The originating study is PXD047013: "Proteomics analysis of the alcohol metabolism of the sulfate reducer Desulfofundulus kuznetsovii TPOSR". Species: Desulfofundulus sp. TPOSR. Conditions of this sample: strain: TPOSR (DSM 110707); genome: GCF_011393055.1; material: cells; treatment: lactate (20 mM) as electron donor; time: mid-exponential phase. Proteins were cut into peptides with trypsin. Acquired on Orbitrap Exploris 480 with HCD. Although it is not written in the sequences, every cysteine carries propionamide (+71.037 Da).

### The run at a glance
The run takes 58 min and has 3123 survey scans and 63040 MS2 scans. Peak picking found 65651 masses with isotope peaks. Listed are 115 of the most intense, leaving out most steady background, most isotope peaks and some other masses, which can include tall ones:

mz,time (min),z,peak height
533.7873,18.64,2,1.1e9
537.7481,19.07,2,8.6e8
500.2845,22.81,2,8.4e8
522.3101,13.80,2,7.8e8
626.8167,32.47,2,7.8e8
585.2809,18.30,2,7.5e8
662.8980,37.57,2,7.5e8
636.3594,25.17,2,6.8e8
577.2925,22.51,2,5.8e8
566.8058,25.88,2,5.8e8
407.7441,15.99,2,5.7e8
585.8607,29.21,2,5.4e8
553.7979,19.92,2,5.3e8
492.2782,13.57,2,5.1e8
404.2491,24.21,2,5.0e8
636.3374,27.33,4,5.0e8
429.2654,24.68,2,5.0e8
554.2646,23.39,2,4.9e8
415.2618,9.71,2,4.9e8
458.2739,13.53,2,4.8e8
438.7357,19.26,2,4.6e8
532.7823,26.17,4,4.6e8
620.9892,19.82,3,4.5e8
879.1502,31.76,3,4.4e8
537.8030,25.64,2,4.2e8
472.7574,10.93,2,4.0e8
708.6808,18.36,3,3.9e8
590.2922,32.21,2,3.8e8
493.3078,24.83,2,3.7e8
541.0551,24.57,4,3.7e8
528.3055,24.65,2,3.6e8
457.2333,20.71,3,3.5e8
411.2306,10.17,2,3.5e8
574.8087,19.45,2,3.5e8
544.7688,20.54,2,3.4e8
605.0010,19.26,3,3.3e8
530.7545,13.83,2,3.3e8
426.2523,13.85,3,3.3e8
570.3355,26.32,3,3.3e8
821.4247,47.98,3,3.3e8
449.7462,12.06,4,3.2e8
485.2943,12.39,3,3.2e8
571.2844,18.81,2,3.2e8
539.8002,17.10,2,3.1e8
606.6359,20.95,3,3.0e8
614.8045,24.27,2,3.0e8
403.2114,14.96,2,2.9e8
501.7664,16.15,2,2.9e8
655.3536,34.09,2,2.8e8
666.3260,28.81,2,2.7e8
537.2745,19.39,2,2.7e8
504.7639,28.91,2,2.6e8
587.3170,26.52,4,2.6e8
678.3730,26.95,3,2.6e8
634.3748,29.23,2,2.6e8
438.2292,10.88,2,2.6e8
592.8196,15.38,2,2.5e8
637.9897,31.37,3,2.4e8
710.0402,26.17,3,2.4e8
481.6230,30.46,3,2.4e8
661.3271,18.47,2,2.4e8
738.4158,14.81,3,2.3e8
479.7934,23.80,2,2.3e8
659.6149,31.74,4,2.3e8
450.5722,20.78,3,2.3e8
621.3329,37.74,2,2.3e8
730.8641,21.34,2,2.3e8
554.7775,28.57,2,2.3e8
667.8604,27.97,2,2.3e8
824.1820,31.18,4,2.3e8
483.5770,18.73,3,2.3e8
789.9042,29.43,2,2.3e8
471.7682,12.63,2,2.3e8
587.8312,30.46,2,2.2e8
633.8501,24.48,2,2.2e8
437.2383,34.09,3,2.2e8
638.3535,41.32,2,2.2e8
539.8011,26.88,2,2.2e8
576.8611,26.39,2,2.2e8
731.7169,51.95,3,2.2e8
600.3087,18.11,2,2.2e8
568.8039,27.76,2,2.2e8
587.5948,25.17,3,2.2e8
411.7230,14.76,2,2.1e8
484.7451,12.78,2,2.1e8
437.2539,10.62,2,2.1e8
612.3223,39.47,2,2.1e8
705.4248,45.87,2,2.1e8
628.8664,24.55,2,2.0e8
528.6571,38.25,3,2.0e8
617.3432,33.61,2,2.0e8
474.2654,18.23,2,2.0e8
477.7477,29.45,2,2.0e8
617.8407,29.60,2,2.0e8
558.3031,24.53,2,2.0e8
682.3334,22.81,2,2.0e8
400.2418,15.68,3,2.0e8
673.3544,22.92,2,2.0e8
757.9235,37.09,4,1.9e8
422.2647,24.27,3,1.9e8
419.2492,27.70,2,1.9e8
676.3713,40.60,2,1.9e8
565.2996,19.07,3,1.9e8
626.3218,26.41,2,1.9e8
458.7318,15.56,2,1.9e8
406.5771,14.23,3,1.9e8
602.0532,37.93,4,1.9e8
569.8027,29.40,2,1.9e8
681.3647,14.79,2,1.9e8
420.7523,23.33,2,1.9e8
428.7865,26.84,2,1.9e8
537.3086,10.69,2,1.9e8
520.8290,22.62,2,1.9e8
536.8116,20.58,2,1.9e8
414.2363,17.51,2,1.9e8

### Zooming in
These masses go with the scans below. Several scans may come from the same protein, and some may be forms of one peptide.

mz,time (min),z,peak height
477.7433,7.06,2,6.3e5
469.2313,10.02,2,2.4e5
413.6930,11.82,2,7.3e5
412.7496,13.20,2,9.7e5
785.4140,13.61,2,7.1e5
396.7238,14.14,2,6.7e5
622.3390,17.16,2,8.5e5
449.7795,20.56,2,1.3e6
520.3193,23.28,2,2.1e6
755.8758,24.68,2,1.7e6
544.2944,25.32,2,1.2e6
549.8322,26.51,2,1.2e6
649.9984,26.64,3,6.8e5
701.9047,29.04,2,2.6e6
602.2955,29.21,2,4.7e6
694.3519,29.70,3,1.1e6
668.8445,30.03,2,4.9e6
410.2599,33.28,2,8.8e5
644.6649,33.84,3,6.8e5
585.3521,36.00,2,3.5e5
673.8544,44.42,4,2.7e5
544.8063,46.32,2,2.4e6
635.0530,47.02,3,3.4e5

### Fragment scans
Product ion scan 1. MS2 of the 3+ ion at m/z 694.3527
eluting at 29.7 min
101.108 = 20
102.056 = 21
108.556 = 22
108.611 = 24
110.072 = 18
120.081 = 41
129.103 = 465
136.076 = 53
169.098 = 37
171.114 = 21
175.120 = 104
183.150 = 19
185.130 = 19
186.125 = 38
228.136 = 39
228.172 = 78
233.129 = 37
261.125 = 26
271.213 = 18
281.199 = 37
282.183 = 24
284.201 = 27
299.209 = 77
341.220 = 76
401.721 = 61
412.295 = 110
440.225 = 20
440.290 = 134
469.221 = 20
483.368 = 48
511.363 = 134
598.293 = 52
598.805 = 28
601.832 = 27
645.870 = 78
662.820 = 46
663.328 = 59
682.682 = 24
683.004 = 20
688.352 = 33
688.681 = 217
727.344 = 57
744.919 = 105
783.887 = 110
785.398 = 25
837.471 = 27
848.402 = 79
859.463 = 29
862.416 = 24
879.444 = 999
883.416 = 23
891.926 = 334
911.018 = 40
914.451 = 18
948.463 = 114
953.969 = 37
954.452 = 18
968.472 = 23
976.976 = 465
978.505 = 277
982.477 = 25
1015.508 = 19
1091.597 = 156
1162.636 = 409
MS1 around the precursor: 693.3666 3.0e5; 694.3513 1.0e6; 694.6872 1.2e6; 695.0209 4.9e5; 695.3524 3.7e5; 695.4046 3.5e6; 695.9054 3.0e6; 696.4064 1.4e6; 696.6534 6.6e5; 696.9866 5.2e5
Fragment assignments: 101.108 is a1 | 102.056 is imm E | 136.076 is imm Y | 169.098 is b2-NH3 | 175.120 is y1 | 186.125 is b2 | 271.213 is a3 | 281.199 is b3-H2O | 282.183 is b3-NH3 | 299.209 is b3 | 401.721 is y6 2+ | 598.293 is y9 2+ | 662.820 is y10 2+ | 663.328 is y10 2+ 13C | 688.352 is precursor-H2O 3+ | 688.681 is precursor-NH3 3+ | 727.344 is y11 2+ | 783.887 is y12 2+ | 848.402 is y13 2+ | 883.416 is y14-NH3 2+ | 891.926 is y14 2+ | 914.451 is y7-NH3 | 948.463 is y15 2+ | 953.969 is b16 2+ | 968.472 is y16-NH3 2+ | 976.976 is y16 2+ | 1015.508 is y8-NH3
First choice: KGISELEEYTEGRVWER
Confidence: 99%
Source protein: DNA polymerase I (polA, A0A1M6FAG6, Desulfofundulus thermosubterraneus)

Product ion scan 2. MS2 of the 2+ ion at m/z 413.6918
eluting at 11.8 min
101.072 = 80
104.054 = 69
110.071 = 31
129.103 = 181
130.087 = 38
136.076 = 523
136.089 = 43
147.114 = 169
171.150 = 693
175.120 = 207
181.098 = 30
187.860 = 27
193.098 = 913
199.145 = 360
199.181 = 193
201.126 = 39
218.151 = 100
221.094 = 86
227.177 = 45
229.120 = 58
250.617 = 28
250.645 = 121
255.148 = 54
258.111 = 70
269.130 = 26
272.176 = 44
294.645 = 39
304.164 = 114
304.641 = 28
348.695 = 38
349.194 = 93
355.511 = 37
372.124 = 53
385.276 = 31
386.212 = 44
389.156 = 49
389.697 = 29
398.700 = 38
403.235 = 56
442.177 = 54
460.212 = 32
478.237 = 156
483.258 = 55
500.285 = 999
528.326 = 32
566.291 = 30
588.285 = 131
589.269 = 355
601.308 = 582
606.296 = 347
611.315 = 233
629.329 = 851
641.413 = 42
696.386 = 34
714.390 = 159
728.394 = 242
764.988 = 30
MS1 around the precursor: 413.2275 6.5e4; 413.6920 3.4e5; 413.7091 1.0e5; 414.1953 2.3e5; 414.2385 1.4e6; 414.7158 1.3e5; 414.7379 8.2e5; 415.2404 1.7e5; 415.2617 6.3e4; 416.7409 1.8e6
Fragment assignments: 101.072 is imm Q | 104.054 is imm M | 129.103 is y1-H2O | 130.087 is y1-NH3 | 136.076 is imm Y | 147.114 is y1 | 193.098 is a2 | 201.126 is y2-NH3 | 218.151 is y2 | 221.094 is b2 | 294.645 is y5-H2O 2+ | 349.194 is y3 | 478.237 is y4 | 588.285 is y5-H2O | 589.269 is y5-NH3 | 606.296 is y5
First choice: GYQEMAK
Confidence: 90%
Source protein: Transcriptional regulator, CopG family (SAMN02745219_02642, A0A1M6JLG6, Desulfofundulus thermosubterraneus)

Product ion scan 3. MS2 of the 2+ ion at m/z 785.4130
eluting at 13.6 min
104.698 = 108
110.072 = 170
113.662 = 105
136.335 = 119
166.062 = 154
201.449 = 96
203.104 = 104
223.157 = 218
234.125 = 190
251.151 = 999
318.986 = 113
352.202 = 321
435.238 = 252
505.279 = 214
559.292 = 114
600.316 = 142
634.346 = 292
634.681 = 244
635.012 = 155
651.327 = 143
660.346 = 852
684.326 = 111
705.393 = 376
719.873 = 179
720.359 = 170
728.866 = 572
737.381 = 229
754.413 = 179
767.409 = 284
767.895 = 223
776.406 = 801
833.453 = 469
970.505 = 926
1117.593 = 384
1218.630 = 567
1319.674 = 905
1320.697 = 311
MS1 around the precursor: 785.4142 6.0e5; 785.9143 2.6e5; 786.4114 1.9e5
Fragment assignments: 110.072 is imm H | 203.104 is internal TT | 223.157 is a2 | 251.151 is b2 | 352.202 is b3 | 435.238 is b4-H2O | 505.279 is y5 | 559.292 is y10 2+ | 600.316 is b5 | 651.327 is y12-H2O 2+ | 660.346 is y12 2+ | 705.393 is y7 | 719.873 is y13-H2O 2+ | 720.359 is y13-NH3 2+ | 728.866 is y13 2+ | 737.381 is b6 | 776.406 is precursor-H2O 2+ | 833.453 is y8 | 970.505 is y9 | 1117.593 is y10 | 1218.630 is y11 | 1319.674 is y12 | 1320.697 is b12-H2O
First choice: LHTTFHQTVTATGR
Confidence: 99%
Source protein: DNA polymerase I (polA, A0A1M6FAG6, Desulfofundulus thermosubterraneus)

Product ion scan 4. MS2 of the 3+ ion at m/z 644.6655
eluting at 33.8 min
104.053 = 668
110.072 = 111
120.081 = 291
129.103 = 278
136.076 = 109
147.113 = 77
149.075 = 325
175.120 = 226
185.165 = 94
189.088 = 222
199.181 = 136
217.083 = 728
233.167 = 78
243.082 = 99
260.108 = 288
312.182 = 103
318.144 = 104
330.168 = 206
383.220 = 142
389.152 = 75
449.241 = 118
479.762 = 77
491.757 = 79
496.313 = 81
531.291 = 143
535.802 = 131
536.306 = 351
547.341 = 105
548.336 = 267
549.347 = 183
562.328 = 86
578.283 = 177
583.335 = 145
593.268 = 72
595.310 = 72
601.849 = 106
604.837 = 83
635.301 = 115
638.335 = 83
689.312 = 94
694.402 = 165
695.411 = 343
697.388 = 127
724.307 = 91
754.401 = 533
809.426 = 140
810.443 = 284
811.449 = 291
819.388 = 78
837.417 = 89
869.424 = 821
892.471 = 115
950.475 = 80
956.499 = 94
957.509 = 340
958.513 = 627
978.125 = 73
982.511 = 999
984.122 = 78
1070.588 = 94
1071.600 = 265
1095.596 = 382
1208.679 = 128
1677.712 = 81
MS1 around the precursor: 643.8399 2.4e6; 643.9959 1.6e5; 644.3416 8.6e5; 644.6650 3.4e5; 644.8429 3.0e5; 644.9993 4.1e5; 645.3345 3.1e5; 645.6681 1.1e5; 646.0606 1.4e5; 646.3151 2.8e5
Fragment assignments: 104.053 is imm M | 110.072 is imm H | 120.081 is imm F | 175.120 is y1 | 189.088 is internal ST | 217.083 is internal ES | 243.082 is b2-NH3 | 260.108 is b2 | 312.182 is y2 | 383.220 is y3 | 389.152 is b3 | 449.241 is internal STFL | 491.757 is y9 2+ | 583.335 is y5 | 604.837 is y11 2+ | 697.388 is y6 | 724.307 is b6 | 754.401 is y7 | 819.388 is b7-H2O | 869.424 is y8 | 892.471 is y16-NH3 2+ | 950.475 is b8 | 982.511 is y9 | 1095.596 is y10 | 1208.679 is y11
First choice: MQESTFLILDGNSLAHR
Confidence: 99%
Source protein: DNA polymerase I (polA, A0A1M6FAG6, Desulfofundulus thermosubterraneus)

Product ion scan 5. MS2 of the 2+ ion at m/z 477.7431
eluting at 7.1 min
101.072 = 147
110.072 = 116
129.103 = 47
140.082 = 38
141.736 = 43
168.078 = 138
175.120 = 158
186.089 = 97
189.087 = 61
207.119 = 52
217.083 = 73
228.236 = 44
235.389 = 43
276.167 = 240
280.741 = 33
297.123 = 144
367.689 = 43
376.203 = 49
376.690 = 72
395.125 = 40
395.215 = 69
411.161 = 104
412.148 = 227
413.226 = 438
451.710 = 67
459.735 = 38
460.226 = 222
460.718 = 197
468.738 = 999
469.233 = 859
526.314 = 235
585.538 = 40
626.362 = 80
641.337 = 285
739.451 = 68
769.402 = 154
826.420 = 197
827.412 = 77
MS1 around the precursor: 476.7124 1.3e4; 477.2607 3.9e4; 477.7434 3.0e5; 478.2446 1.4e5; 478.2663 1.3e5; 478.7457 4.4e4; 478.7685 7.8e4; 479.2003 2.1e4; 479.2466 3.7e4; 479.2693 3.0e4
Fragment assignments: 101.072 is a1 | 110.072 is imm H | 168.078 is b2-H2O | 175.120 is y1 | 186.089 is b2 | 276.167 is y2 | 297.123 is b3-NH3 | 376.203 is y6-H2O 2+ | 376.690 is y6-NH3 2+ | 395.215 is y3-H2O | 411.161 is b4-H2O | 412.148 is b4-NH3 | 413.226 is y3 | 468.738 is precursor-H2O 2+ | 469.233 is precursor-NH3 2+ | 526.314 is y4 | 641.337 is y5 | 769.402 is y6 | 826.420 is y7
First choice: QGQDIHTR
Confidence: 99%
Source protein: DNA polymerase I (polA, A0A1M6FAG6, Desulfofundulus thermosubterraneus)

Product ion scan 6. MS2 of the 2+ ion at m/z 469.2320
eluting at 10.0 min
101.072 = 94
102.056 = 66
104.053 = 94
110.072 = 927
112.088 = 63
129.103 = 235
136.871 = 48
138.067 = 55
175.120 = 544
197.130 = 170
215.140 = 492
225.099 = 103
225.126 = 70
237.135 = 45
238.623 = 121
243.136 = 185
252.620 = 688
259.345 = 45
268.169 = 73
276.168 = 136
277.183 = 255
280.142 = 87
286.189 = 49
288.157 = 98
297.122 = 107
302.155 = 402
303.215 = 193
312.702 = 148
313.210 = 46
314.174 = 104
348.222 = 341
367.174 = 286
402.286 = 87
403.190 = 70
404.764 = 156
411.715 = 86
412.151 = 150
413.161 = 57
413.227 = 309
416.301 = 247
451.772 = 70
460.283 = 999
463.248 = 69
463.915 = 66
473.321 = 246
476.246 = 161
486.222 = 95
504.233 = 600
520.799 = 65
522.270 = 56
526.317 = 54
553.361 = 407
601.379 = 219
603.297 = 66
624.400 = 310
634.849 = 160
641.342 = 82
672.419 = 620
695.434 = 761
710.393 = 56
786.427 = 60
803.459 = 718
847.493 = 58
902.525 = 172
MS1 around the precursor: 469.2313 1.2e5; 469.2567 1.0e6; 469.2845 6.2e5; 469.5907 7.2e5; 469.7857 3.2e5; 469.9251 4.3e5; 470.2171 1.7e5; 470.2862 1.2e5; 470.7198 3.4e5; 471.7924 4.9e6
Against scan 5, the neutral mass is about 17.02 Da lighter. Shared peaks include scan 5's y1, y2, y3, y4 and y5.
Fragment assignments: 101.072 is imm Q | 110.072 is imm H | 112.088 is imm R-NH3 | 175.120 is y1 | 276.168 is y2 | 297.122 is b3 | 412.151 is b4 | 413.227 is y3 | 526.317 is y4 | 641.342 is y5
First choice: [-17.0265]-QGQDIHTR
Confidence: 98%
Source protein: DNA polymerase I (polA, A0A1M6FAG6, Desulfofundulus thermosubterraneus)

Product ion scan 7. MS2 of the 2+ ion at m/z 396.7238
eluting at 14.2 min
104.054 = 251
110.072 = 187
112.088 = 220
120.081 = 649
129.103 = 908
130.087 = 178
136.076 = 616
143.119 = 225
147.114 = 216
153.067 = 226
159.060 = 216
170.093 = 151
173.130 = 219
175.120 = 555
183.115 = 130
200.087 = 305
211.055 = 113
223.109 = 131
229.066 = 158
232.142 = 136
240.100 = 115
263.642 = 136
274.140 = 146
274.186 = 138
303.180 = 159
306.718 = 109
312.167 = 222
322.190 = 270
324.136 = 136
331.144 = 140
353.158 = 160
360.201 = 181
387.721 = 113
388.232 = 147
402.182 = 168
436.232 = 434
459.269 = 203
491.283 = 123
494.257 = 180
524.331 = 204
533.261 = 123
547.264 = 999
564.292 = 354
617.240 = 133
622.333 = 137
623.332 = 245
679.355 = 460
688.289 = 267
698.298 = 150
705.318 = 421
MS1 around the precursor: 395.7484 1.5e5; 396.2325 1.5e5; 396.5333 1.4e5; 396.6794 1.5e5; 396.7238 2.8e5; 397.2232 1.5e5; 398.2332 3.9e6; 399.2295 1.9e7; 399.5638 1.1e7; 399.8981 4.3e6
Fragment assignments: 112.088 is imm R-NH3 | 136.076 is imm Y | 143.119 is a2 | 175.120 is y1 | 232.142 is y2 | 360.201 is y3 | 387.721 is precursor-H2O 2+ | 459.269 is y4 | 622.333 is y5 | 679.355 is y6
First choice: LGYVQGR
Confidence: 99%
Source protein: Helicase conserved C-terminal domain-containing protein (SAMN02745219_00270, A0A1M6B0Z4, Desulfofundulus thermosubterraneus)

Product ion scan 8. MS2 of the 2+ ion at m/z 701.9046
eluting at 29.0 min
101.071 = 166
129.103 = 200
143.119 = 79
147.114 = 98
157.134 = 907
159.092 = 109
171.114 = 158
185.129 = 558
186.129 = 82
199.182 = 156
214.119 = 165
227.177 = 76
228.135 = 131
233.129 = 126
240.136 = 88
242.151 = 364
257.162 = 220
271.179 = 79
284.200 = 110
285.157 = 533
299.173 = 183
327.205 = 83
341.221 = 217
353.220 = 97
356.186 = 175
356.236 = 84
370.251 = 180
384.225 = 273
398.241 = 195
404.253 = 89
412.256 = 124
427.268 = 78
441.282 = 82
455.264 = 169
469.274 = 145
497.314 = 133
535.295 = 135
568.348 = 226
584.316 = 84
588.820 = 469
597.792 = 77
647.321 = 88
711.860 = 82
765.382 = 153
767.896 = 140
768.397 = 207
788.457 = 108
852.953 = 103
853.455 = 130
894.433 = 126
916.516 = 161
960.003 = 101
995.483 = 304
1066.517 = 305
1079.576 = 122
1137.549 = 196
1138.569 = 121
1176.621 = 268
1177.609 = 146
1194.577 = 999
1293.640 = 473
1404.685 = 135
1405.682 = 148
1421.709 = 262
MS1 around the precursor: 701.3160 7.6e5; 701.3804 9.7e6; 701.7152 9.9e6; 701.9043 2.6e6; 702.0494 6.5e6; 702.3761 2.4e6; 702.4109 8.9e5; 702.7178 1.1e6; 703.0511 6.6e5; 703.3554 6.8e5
Fragment assignments: 101.071 is imm Q | 129.103 is y1-H2O | 147.114 is y1 | 199.182 is a2 | 227.177 is b2 | 588.820 is y10 2+ | 788.457 is y7 | 916.516 is y8 | 1079.576 is y9
First choice: ILPYQEQALLSK
Confidence: 90%
Source protein: DNA polymerase I (polA, A0A1M6FAG6, Desulfofundulus thermosubterraneus)
Another precursor seems to contribute: LAGGVAVIQVGAATETEMKEK, 3+, precursor 701.38. Ions: 185.129 is b2 | 242.151 is b3 | 299.173 is b4 | 398.241 is b5 | 404.253 is y3 | 535.295 is y4 | 568.348 is b7 | 765.382 is y6 | 894.433 is y7 | 995.483 is y8 | 1066.517 is y9 | 1137.549 is y10 | 1194.577 is y11 | 1293.640 is y12 | 1421.709 is y13

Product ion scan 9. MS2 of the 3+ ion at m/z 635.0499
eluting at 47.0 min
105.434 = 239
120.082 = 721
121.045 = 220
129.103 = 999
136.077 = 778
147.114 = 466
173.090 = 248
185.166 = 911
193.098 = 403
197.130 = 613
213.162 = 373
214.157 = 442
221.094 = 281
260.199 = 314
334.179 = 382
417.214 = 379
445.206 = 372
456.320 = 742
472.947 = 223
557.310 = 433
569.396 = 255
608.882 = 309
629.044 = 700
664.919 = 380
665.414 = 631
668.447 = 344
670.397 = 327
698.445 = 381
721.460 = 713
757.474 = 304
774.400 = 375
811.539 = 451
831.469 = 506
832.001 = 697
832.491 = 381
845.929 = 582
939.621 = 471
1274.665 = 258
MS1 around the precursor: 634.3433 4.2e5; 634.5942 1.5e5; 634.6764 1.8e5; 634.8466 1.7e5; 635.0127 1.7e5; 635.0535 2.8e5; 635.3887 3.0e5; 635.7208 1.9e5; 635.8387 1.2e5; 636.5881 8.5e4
Fragment assignments: 120.082 is imm F | 129.103 is y1-H2O | 136.077 is imm Y | 147.114 is y1 | 185.166 is internal VI-CO | 193.098 is internal GY-CO | 197.130 is internal PV | 213.162 is internal VI | 214.157 is a2 | 221.094 is internal GY | 260.199 is y2 | 334.179 is internal LGY | 445.206 is b4-NH3 | 456.320 is y4 | 557.310 is b5-H2O | 569.396 is y5 | 629.044 is precursor-H2O 3+ | 664.919 is y11 2+ | 670.397 is b6-H2O | 698.445 is y6 | 721.460 is y12 2+ | 811.539 is y7 | 939.621 is y8
First choice: QLGYILFEKLELPVIK
Confidence: 99%
Source protein: DNA polymerase I (polA, A0A1M6FAG6, Desulfofundulus thermosubterraneus)

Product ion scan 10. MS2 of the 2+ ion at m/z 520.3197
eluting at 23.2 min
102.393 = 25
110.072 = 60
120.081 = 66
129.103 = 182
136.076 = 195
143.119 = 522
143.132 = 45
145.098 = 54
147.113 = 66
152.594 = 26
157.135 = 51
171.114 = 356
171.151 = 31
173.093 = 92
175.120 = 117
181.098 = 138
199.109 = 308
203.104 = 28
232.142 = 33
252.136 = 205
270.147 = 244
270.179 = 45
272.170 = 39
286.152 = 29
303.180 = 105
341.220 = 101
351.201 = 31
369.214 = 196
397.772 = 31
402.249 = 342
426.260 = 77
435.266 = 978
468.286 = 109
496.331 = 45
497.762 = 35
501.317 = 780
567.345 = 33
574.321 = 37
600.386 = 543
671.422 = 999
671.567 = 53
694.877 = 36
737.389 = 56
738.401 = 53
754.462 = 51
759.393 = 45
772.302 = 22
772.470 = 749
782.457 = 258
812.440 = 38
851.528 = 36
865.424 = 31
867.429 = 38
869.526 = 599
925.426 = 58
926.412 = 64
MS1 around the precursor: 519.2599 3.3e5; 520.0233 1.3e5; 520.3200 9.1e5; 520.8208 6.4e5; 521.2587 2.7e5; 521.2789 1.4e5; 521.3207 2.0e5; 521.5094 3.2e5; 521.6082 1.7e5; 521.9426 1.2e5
Fragment assignments: 143.119 is a2 | 145.098 is internal TA-CO | 171.114 is b2 | 173.093 is internal TA | 175.120 is y1 | 181.098 is internal PT-H2O | 199.109 is internal PT | 232.142 is y2 | 252.136 is internal PTA-H2O | 270.147 is internal PTA | 286.152 is y3-NH3 | 303.180 is y3 | 341.220 is a4 | 351.201 is b4-H2O | 369.214 is b4 | 402.249 is y4 | 426.260 is y9-H2O 2+ | 435.266 is y9 2+ | 468.286 is internal PTAVV | 501.317 is y5 | 600.386 is y6 | 671.422 is y7 | 754.462 is y8-H2O | 772.470 is y8 | 869.526 is y9
First choice: GLPTAVVVAGR
Confidence: 99%
Source protein: Glycerol-3-phosphate dehydrogenase [NAD(P)+] (gpsA, A0A6N7INK3, Desulfofundulus thermobenzoicus)

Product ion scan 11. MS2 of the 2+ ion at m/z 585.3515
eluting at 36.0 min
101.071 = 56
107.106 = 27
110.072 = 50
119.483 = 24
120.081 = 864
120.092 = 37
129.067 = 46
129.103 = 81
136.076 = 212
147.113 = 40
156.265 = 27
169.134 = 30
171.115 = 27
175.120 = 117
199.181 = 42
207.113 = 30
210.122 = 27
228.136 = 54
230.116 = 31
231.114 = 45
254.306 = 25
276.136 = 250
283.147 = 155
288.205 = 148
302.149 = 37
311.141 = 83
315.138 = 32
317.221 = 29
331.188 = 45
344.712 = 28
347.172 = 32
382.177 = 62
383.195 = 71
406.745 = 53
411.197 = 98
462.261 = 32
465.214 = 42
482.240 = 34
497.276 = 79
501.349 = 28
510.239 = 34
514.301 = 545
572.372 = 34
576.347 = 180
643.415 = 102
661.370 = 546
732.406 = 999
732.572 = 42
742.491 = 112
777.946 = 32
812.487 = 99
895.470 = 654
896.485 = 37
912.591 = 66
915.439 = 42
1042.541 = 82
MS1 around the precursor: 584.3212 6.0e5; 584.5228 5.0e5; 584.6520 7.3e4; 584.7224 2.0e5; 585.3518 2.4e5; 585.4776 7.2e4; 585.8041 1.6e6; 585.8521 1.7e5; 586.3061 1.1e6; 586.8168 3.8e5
Fragment assignments: 101.071 is a1 | 129.103 is y1-H2O | 147.113 is y1 | 230.116 is a2 | 317.221 is y3 | 501.349 is y5 | 572.372 is y6 | 576.347 is precursor-H2O 2+ | 643.415 is y7 | 742.491 is y8 | 912.591 is y10
First choice: QEGIVAAALGLK
Confidence: 90%
Source protein: DNA polymerase I (polA, A0A1M6FAG6, Desulfofundulus thermosubterraneus)
Another precursor seems to contribute: GAFYAFPEIR, 2+, precursor 585.80. Ions: 129.067 is b2 | 175.120 is y1 | 276.136 is b3 | 288.205 is y2 | 510.239 is b5 | 514.301 is y4 | 661.370 is y5 | 732.406 is y6 | 895.470 is y7 | 1042.541 is y8

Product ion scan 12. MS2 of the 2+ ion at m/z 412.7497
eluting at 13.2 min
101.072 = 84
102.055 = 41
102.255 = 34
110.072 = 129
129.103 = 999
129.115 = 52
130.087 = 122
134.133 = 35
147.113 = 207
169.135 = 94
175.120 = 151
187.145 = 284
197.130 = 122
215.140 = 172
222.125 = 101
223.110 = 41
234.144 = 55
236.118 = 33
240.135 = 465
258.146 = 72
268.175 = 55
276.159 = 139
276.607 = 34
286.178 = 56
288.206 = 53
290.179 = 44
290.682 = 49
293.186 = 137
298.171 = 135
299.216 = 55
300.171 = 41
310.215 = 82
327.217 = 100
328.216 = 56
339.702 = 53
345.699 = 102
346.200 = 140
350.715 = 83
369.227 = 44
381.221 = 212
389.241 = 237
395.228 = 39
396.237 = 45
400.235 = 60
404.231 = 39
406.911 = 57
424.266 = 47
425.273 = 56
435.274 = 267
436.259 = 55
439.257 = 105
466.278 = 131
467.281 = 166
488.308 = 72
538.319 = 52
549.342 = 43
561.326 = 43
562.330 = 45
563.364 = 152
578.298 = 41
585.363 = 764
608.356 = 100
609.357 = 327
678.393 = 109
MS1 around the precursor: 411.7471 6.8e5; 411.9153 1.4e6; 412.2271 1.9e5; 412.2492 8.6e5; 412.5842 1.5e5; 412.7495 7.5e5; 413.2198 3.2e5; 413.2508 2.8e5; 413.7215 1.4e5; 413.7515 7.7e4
Fragment assignments: 101.072 is imm Q | 102.055 is imm E | 129.103 is y1-H2O | 130.087 is y1-NH3 | 147.113 is y1 | 222.125 is b2-H2O | 223.110 is b2-NH3 | 240.135 is b2 | 258.146 is y2-H2O | 276.159 is y2 | 293.186 is y5 2+ | 310.215 is internal PVL | 389.241 is y3 | 404.231 is precursor-NH3 2+ | 436.259 is b4 | 439.257 is internal PVLE | 488.308 is y4 | 549.342 is b5 | 585.363 is y5 | 678.393 is b6
First choice: [-17.0265]-QKPVLEK
Confidence: 99%
Source protein: TIGR02556 family CRISPR-associated protein (GFC01_14285, A0A6N7ITJ6, Desulfofundulus thermobenzoicus)

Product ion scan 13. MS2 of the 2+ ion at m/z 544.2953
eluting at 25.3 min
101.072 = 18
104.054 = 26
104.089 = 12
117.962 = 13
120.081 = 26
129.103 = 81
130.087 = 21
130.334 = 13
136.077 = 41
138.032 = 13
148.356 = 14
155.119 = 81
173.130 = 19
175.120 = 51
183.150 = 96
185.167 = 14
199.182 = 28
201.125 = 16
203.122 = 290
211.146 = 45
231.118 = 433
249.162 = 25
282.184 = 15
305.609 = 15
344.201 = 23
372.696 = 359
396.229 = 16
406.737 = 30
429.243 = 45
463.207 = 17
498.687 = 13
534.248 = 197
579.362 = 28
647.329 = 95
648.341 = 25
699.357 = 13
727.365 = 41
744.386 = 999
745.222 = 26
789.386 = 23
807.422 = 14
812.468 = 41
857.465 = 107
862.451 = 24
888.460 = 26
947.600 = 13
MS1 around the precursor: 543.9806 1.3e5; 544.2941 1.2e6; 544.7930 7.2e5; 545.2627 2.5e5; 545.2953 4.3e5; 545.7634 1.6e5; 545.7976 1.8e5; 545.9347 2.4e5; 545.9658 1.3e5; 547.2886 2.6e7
Fragment assignments: 104.054 is imm M | 175.120 is y1 | 183.150 is internal IP-CO | 203.122 is a2 | 211.146 is internal IP | 231.118 is b2 | 282.184 is internal PIA | 344.201 is b3 | 372.696 is y6 2+ | 396.229 is internal PIAN | 429.243 is y7 2+ | 463.207 is y3 | 534.248 is y4 | 647.329 is y5 | 727.365 is y6-NH3 | 744.386 is y6 | 857.465 is y7
First choice: VMIPIANCR
Confidence: 99%
Source protein: Transcriptional regulator, CarD family (SAMN02745219_01603, A0A1M6G2L5, Desulfofundulus thermosubterraneus)

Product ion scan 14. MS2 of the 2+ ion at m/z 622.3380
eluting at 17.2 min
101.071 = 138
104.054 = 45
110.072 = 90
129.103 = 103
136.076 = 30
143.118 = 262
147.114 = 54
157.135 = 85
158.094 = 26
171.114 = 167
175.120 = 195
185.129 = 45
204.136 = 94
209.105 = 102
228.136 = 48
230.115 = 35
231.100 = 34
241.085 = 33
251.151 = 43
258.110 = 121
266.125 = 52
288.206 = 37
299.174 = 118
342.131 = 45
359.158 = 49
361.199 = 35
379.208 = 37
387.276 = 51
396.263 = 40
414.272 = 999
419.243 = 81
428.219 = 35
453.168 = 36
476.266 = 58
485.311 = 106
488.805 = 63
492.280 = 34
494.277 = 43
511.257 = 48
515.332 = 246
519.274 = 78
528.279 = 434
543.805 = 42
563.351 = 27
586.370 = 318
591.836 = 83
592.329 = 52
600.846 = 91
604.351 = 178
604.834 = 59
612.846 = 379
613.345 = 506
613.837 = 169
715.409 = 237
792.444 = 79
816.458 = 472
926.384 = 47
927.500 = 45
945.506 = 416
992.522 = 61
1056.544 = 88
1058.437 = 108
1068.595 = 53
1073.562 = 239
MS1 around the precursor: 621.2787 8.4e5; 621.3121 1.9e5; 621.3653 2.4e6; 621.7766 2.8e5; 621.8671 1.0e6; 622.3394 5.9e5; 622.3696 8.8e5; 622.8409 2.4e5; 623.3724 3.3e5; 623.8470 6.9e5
Fragment assignments: 101.071 is imm Q | 143.118 is a2 | 158.094 is y1-NH3 | 171.114 is b2 | 175.120 is y1 | 228.136 is internal VQ | 230.115 is internal QE-CO | 231.100 is internal ET | 258.110 is internal QE | 288.206 is y2 | 299.174 is b3 | 359.158 is internal QET | 387.276 is y3 | 428.219 is b4 | 511.257 is b5-H2O | 515.332 is y5 | 528.279 is y10-H2O 2+ | 586.370 is y6 | 613.345 is precursor-H2O 2+ | 613.837 is precursor-NH3 2+ | 715.409 is y7 | 816.458 is y8 | 927.500 is y9-H2O | 945.506 is y9 | 1056.544 is y10-NH3 | 1073.562 is y10
First choice: AVQETEAGAVIR
Confidence: 99%
Source protein: MotA/TolQ/ExbB proton channel family protein (GFC01_06540, A0A6N7IS20, Desulfofundulus thermobenzoicus)

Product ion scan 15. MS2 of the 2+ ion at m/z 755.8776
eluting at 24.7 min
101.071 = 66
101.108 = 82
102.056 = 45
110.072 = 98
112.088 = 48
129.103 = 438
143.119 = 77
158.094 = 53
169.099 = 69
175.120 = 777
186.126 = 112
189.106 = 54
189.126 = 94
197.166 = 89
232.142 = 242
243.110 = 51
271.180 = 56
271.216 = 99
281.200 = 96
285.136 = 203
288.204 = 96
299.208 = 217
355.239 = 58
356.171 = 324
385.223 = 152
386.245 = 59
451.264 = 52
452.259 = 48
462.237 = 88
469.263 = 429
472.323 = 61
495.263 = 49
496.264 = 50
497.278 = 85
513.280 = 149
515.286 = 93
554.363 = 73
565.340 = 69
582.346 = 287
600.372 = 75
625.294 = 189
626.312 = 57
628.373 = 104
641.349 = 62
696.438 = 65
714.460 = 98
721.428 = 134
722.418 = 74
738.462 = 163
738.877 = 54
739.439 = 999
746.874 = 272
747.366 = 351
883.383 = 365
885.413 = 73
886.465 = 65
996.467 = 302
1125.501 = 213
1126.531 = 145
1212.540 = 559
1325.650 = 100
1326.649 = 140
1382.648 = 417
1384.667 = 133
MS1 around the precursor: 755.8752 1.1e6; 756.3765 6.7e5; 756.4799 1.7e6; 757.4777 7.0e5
Against scan 1, this peptide measures about 570.30 Da lighter. Recurring here: scan 1's b2, b3 and y1.
Fragment assignments: 101.108 is a1 | 102.056 is imm E | 112.088 is imm R-NH3 | 158.094 is y1-NH3 | 169.099 is b2-NH3 | 175.120 is y1 | 186.126 is b2 | 232.142 is y2 | 271.216 is a3 | 281.200 is b3-H2O | 299.208 is b3 | 386.245 is b4 | 462.237 is y4 | 497.278 is b5-H2O | 515.286 is b5 | 600.372 is a6 | 625.294 is y5 | 628.373 is b6 | 746.874 is precursor-H2O 2+ | 747.366 is precursor-NH3 2+ | 883.383 is y7 | 886.465 is b8 | 996.467 is y8 | 1125.501 is y9 | 1212.540 is y10 | 1382.648 is y12
First choice: KGISELEEYTEGR
Confidence: 99%
Source protein: DNA polymerase I (polA, A0A1M6FAG6, Desulfofundulus thermosubterraneus)

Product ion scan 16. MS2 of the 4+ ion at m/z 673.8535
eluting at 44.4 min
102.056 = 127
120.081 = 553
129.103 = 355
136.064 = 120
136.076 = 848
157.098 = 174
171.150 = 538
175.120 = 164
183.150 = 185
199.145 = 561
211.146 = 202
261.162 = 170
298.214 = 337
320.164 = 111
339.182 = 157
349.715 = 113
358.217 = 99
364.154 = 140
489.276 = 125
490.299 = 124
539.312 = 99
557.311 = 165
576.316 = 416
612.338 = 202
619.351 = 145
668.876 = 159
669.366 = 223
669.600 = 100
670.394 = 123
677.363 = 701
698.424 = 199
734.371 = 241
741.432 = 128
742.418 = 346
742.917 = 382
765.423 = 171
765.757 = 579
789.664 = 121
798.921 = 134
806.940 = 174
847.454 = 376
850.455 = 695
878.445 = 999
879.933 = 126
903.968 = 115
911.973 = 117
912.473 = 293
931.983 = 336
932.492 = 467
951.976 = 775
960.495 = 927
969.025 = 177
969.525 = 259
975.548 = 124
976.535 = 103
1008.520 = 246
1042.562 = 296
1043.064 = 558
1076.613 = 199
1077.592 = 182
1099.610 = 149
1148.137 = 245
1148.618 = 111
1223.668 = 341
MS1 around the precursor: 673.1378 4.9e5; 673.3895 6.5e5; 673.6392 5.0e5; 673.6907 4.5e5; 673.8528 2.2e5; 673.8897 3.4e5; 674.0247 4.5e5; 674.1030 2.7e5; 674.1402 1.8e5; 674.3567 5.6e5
Fragment assignments: 102.056 is imm E | 120.081 is imm F | 175.120 is y1 | 298.214 is internal LLA | 339.182 is y6 2+ | 489.276 is y4 | 557.311 is b5 | 576.316 is y5 | 669.600 is precursor-NH3 4+ | 670.394 is b6 | 677.363 is y6 | 741.432 is b7 | 878.445 is b15 2+ | 911.973 is y15 2+ | 951.976 is b16 2+ | 1008.520 is b17 2+
First choice: GRTELLAEELGREWDFLTSGEKR
Confidence: 90%
Source protein: Helicase conserved C-terminal domain-containing protein (SAMN02745219_00270, A0A1M6B0Z4, Desulfofundulus thermosubterraneus)

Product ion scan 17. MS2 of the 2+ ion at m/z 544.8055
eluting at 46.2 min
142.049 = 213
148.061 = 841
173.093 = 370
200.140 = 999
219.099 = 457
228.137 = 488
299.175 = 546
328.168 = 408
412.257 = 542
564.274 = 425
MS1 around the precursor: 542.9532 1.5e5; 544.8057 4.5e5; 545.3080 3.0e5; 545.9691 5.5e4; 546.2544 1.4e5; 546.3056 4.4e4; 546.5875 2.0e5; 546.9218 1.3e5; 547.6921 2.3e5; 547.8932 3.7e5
Fragment assignments: 148.061 is y1 | 173.093 is internal TA | 200.140 is a2 | 219.099 is y2 | 228.137 is b2 | 299.175 is b3 | 412.257 is b4 | 564.274 is y5
First choice: NIALLPFTAE
Confidence: 99%
Source protein: Small ribosomal subunit protein bS18 (rpsR, A0A6N7IVY9, Desulfofundulus thermobenzoicus)

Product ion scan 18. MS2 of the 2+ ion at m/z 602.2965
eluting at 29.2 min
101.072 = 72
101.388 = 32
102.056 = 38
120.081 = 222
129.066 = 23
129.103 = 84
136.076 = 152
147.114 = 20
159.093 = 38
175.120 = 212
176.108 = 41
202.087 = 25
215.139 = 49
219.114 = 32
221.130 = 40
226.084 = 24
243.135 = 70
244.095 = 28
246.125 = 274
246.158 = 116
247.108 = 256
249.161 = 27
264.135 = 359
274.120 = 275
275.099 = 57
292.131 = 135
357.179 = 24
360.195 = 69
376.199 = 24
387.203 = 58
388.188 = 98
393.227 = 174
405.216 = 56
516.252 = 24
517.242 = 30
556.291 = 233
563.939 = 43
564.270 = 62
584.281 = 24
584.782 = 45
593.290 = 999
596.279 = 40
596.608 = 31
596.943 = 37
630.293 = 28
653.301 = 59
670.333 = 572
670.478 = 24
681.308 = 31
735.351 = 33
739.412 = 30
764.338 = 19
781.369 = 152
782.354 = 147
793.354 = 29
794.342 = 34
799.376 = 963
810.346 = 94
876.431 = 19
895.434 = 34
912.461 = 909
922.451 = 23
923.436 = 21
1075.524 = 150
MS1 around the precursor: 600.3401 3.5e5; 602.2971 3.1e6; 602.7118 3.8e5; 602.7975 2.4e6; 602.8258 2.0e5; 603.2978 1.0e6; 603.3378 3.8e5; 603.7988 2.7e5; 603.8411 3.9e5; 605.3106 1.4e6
Fragment assignments: 101.072 is a1 | 102.056 is imm E | 120.081 is imm F | 136.076 is imm Y | 175.120 is y1 | 215.139 is internal IE-CO | 219.114 is internal FA | 226.084 is internal EN-H2O | 243.135 is internal IE | 244.095 is internal EN | 246.158 is y2 | 264.135 is a2 | 274.120 is b2-H2O | 292.131 is b2 | 357.179 is internal IEN | 376.199 is y3-NH3 | 387.203 is b3-H2O | 388.188 is b3-NH3 | 393.227 is y3 | 405.216 is b3 | 516.252 is b4-H2O | 556.291 is y4 | 593.290 is precursor-H2O 2+ | 630.293 is b5-H2O | 653.301 is y5-NH3 | 670.333 is y5 | 781.369 is y6-H2O | 782.354 is y6-NH3 | 793.354 is b6-H2O | 794.342 is b6-NH3 | 799.376 is y6 | 895.434 is y7-NH3 | 912.461 is y7 | 1075.524 is y8
First choice: QYIENYFAR
Confidence: 99%
Source protein: DNA polymerase I (polA, A0A1M6FAG6, Desulfofundulus thermosubterraneus)

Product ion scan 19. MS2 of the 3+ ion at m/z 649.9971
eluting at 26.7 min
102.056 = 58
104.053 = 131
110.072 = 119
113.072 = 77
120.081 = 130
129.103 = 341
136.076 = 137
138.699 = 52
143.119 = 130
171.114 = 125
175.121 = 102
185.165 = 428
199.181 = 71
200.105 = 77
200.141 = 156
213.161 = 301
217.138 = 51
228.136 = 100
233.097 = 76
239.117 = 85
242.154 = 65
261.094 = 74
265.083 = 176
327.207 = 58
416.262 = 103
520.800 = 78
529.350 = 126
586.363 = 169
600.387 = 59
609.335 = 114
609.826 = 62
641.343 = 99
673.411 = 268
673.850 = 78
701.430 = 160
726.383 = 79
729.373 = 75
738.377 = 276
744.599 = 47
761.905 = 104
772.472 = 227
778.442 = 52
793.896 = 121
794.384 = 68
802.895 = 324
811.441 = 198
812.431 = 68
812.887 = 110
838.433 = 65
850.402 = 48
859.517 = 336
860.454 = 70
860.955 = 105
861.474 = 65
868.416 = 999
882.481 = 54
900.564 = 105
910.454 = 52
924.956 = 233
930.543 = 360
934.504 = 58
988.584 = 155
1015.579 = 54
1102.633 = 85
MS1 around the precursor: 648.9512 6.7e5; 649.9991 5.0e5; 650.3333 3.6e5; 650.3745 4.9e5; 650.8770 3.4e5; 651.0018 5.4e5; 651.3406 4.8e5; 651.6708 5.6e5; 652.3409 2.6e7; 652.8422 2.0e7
Fragment assignments: 102.056 is imm E | 104.053 is imm M | 175.121 is y1 | 185.165 is a2 | 200.141 is internal KA | 213.161 is b2 | 233.097 is internal ME-CO | 261.094 is internal ME | 416.262 is y3 | 529.350 is y4 | 600.387 is y5 | 609.335 is y11 2+ | 673.850 is y12 2+ | 701.430 is y6 | 729.373 is y13-H2O 2+ | 738.377 is y13 2+ | 772.472 is y7 | 793.896 is y14-H2O 2+ | 794.384 is y14-NH3 2+ | 802.895 is y14 2+ | 868.416 is y15 2+ | 900.564 is y8 | 924.956 is y16 2+ | 1015.579 is y9 | 1102.633 is y10
First choice: VLMEEEDSDKATALLQR
Confidence: 99%
Source protein: Predicted nucleic acid-binding protein, contains PIN domain (SAMN02745219_03487, A0A1M6MNL7, Desulfofundulus thermosubterraneus)

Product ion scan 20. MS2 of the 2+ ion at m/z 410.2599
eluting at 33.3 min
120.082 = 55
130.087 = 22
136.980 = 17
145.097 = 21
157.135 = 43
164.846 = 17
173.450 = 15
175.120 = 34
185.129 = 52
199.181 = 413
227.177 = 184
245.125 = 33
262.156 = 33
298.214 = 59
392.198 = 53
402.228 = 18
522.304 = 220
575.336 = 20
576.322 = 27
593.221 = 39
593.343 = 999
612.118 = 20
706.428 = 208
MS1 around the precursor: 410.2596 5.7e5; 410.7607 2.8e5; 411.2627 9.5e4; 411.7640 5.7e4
Fragment assignments: 120.082 is imm F | 157.135 is internal LA-CO | 175.120 is y1 | 185.129 is internal LA | 199.181 is a2 | 227.177 is b2 | 245.125 is y2-NH3 | 262.156 is y2 | 298.214 is b3 | 392.198 is y3-NH3 | 522.304 is y4 | 575.336 is y5-H2O | 576.322 is y5-NH3 | 593.343 is y5 | 706.428 is y6
First choice: LLALFSR
Confidence: 99%
Source protein: DNA polymerase I (polA, A0A1M6FAG6, Desulfofundulus thermosubterraneus)

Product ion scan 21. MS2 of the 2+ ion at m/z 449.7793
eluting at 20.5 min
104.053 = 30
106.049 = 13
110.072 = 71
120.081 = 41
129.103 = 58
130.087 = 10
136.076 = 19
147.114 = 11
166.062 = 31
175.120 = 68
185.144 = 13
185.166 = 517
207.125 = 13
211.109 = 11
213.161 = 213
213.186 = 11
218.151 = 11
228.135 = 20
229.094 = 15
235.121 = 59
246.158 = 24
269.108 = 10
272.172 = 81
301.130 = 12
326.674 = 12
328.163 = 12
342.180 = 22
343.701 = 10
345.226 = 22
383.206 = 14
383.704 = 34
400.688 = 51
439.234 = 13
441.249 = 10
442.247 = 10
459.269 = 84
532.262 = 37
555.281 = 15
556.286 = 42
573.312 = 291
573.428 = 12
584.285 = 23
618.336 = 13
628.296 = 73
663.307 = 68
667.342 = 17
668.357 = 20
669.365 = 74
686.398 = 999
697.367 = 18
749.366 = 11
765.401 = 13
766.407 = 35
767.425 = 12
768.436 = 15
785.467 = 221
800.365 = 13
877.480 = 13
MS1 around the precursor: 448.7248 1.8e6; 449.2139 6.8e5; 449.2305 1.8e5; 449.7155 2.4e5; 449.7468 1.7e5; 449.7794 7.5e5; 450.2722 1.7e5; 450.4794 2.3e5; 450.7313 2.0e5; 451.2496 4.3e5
Fragment assignments: 175.120 is y1 | 185.166 is a2 | 213.161 is b2 | 228.135 is internal NL | 343.701 is y6 2+ | 442.247 is y4-NH3 | 459.269 is y4 | 669.365 is y6-NH3 | 686.398 is y6 | 768.436 is y7-NH3 | 785.467 is y7
First choice: LVNLLNGR
Confidence: 35%
Runners-up: LVLNLNGR 15%
Two adjacent residues could be the other way round.
Source protein: Predicted nucleic acid-binding protein, contains PIN domain (SAMN02745219_03487, A0A1M6MNL7, Desulfofundulus thermosubterraneus), if the peptide is right

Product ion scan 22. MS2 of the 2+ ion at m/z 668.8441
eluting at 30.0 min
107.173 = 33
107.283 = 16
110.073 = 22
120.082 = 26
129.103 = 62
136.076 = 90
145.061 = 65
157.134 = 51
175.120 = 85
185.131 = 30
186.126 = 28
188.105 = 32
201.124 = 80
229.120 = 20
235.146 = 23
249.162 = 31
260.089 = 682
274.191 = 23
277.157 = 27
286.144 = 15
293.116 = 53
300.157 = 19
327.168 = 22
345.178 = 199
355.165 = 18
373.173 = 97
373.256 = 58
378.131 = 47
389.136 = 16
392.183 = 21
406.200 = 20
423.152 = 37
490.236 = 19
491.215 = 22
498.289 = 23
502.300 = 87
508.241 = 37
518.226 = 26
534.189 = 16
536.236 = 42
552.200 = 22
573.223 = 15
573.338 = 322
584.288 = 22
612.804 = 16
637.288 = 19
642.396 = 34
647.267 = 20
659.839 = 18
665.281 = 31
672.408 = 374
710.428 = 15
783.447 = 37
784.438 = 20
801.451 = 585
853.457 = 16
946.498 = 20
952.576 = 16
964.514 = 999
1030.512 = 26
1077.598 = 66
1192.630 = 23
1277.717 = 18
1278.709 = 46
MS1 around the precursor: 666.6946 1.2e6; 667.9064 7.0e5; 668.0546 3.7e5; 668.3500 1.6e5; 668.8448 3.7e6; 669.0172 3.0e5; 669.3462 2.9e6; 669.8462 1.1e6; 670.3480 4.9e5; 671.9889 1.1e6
Fragment assignments: 136.076 is imm Y | 145.061 is b2 | 175.120 is y1 | 201.124 is internal DI-CO | 229.120 is internal DI | 249.162 is internal IY-CO | 260.089 is b3 | 274.191 is y2 | 277.157 is internal IY | 293.116 is internal YE | 300.157 is internal EVA | 345.178 is a4 | 355.165 is b4-H2O | 373.173 is b4 | 373.256 is y3 | 392.183 is internal DIY | 406.200 is internal IYE | 502.300 is y4 | 508.241 is a5 | 518.226 is b5-H2O | 536.236 is b5 | 573.338 is y5 | 637.288 is a6 | 647.267 is b6-H2O | 659.839 is precursor-H2O 2+ | 665.281 is b6 | 672.408 is y6 | 801.451 is y7 | 946.498 is y8-H2O | 964.514 is y8 | 1077.598 is y9 | 1192.630 is y10
First choice: SGDIYEVAEVVR
Confidence: 99%
Source protein: Transcriptional regulator, CarD family (SAMN02745219_01603, A0A1M6G2L5, Desulfofundulus thermosubterraneus)

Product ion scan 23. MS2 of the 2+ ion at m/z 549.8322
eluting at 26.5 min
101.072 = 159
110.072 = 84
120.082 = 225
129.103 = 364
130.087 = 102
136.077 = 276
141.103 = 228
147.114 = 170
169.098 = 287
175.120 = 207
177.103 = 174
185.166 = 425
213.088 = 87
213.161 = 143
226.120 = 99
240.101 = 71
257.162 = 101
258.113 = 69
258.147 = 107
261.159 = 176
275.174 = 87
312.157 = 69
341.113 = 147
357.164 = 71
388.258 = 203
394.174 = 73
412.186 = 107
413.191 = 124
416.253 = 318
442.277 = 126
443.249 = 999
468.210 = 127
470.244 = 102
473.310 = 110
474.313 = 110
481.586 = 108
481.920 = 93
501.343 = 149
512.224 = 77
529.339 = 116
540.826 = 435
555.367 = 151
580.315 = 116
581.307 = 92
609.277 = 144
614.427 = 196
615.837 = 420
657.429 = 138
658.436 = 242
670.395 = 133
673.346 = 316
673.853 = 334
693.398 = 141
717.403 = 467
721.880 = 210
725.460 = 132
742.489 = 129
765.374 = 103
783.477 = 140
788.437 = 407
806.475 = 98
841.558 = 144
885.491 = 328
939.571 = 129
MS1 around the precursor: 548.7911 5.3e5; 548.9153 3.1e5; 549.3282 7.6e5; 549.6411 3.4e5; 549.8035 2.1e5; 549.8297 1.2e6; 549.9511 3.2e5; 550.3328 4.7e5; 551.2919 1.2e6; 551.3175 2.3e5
Fragment assignments: 101.072 is a1 | 129.103 is y1-H2O | 130.087 is y1-NH3 | 147.114 is y1 | 240.101 is b2-H2O | 257.162 is y2-H2O | 258.113 is b2 | 258.147 is y2-NH3 | 275.174 is y2 | 388.258 is y3 | 468.210 is b4-NH3 | 501.343 is y4 | 540.826 is precursor-H2O 2+ | 580.315 is b5-H2O | 614.427 is y5 | 693.398 is b6-H2O | 725.460 is y6-NH3 | 742.489 is y6 | 841.558 is y7
First choice: QEVQLILQK
Confidence: 99%
Source protein: Helicase conserved C-terminal domain-containing protein (SAMN02745219_00270, A0A1M6B0Z4, Desulfofundulus thermosubterraneus)
Another precursor seems to contribute: VLPAGMLPATK, 2+, precursor 549.33. Ions: 213.161 is b2 | 416.253 is y4 | 529.339 is y5 | 717.403 is y7 | 788.437 is y8 | 885.491 is y9

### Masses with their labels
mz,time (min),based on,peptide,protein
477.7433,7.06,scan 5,QGQDIHTR,polA
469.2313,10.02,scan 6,[-17.0265]-QGQDIHTR,polA
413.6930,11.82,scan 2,GYQEMAK,"Transcriptional regulator, CopG family (A0A1M6JLG6)"
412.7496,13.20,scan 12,[-17.0265]-QKPVLEK,TIGR02556 family CRISPR-associated protein (A0A6N7ITJ6)
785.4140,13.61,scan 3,LHTTFHQTVTATGR,polA
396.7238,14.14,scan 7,LGYVQGR,Helicase conserved C-terminal domain-containing protein (A0A1M6B0Z4)
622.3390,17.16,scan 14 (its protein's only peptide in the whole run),AVQETEAGAVIR,MotA/TolQ/ExbB proton channel family protein (A0A6N7IS20) (rests on one peptide)
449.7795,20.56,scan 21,LVNLLNGR (only a guess),"Predicted nucleic acid-binding protein, contains PIN domain (A0A1M6MNL7), if the peptide is right"
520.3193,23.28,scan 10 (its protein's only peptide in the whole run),GLPTAVVVAGR,gpsA (rests on one peptide)
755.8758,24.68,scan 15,KGISELEEYTEGR,polA
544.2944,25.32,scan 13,VMIPIANCR,"Transcriptional regulator, CarD family (A0A1M6G2L5)"
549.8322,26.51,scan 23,QEVQLILQK,Helicase conserved C-terminal domain-containing protein (A0A1M6B0Z4)
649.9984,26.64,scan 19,VLMEEEDSDKATALLQR,"Predicted nucleic acid-binding protein, contains PIN domain (A0A1M6MNL7)"
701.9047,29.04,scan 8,ILPYQEQALLSK,polA
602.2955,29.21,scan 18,QYIENYFAR,polA
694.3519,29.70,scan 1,KGISELEEYTEGRVWER,polA
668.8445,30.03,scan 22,SGDIYEVAEVVR,"Transcriptional regulator, CarD family (A0A1M6G2L5)"
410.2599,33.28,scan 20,LLALFSR,polA
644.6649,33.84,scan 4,MQESTFLILDGNSLAHR,polA
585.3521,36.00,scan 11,QEGIVAAALGLK,polA
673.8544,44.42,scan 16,GRTELLAEELGREWDFLTSGEKR,Helicase conserved C-terminal domain-containing protein (A0A1M6B0Z4)
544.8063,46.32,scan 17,NIALLPFTAE,rpsR
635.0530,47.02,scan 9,QLGYILFEKLELPVIK,polA

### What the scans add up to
- Scans 1, 3, 4, 5, 6, 8, 9, 11, 15, 18 and 20: 10 peptides of DNA polymerase I (polA, A0A1M6FAG6, Desulfofundulus thermosubterraneus). These scans cover residues 1-17, 153-169, 230-241, 269-275, 342-353, 543-558, 612-625, 687-694 and 744-752 of its 888 residues.
- Scans 7, 16 and 23: 3 peptides of Helicase conserved C-terminal domain-containing protein (SAMN02745219_00270, A0A1M6B0Z4, Desulfofundulus thermosubterraneus). These scans cover residues 31-53, 291-299 and 354-360 of its 518 residues.
- Scans 13 and 22: 2 peptides of Transcriptional regulator, CarD family (SAMN02745219_01603, A0A1M6G2L5, Desulfofundulus thermosubterraneus). These scans cover residues 45-53 and 97-108 of its 158 residues.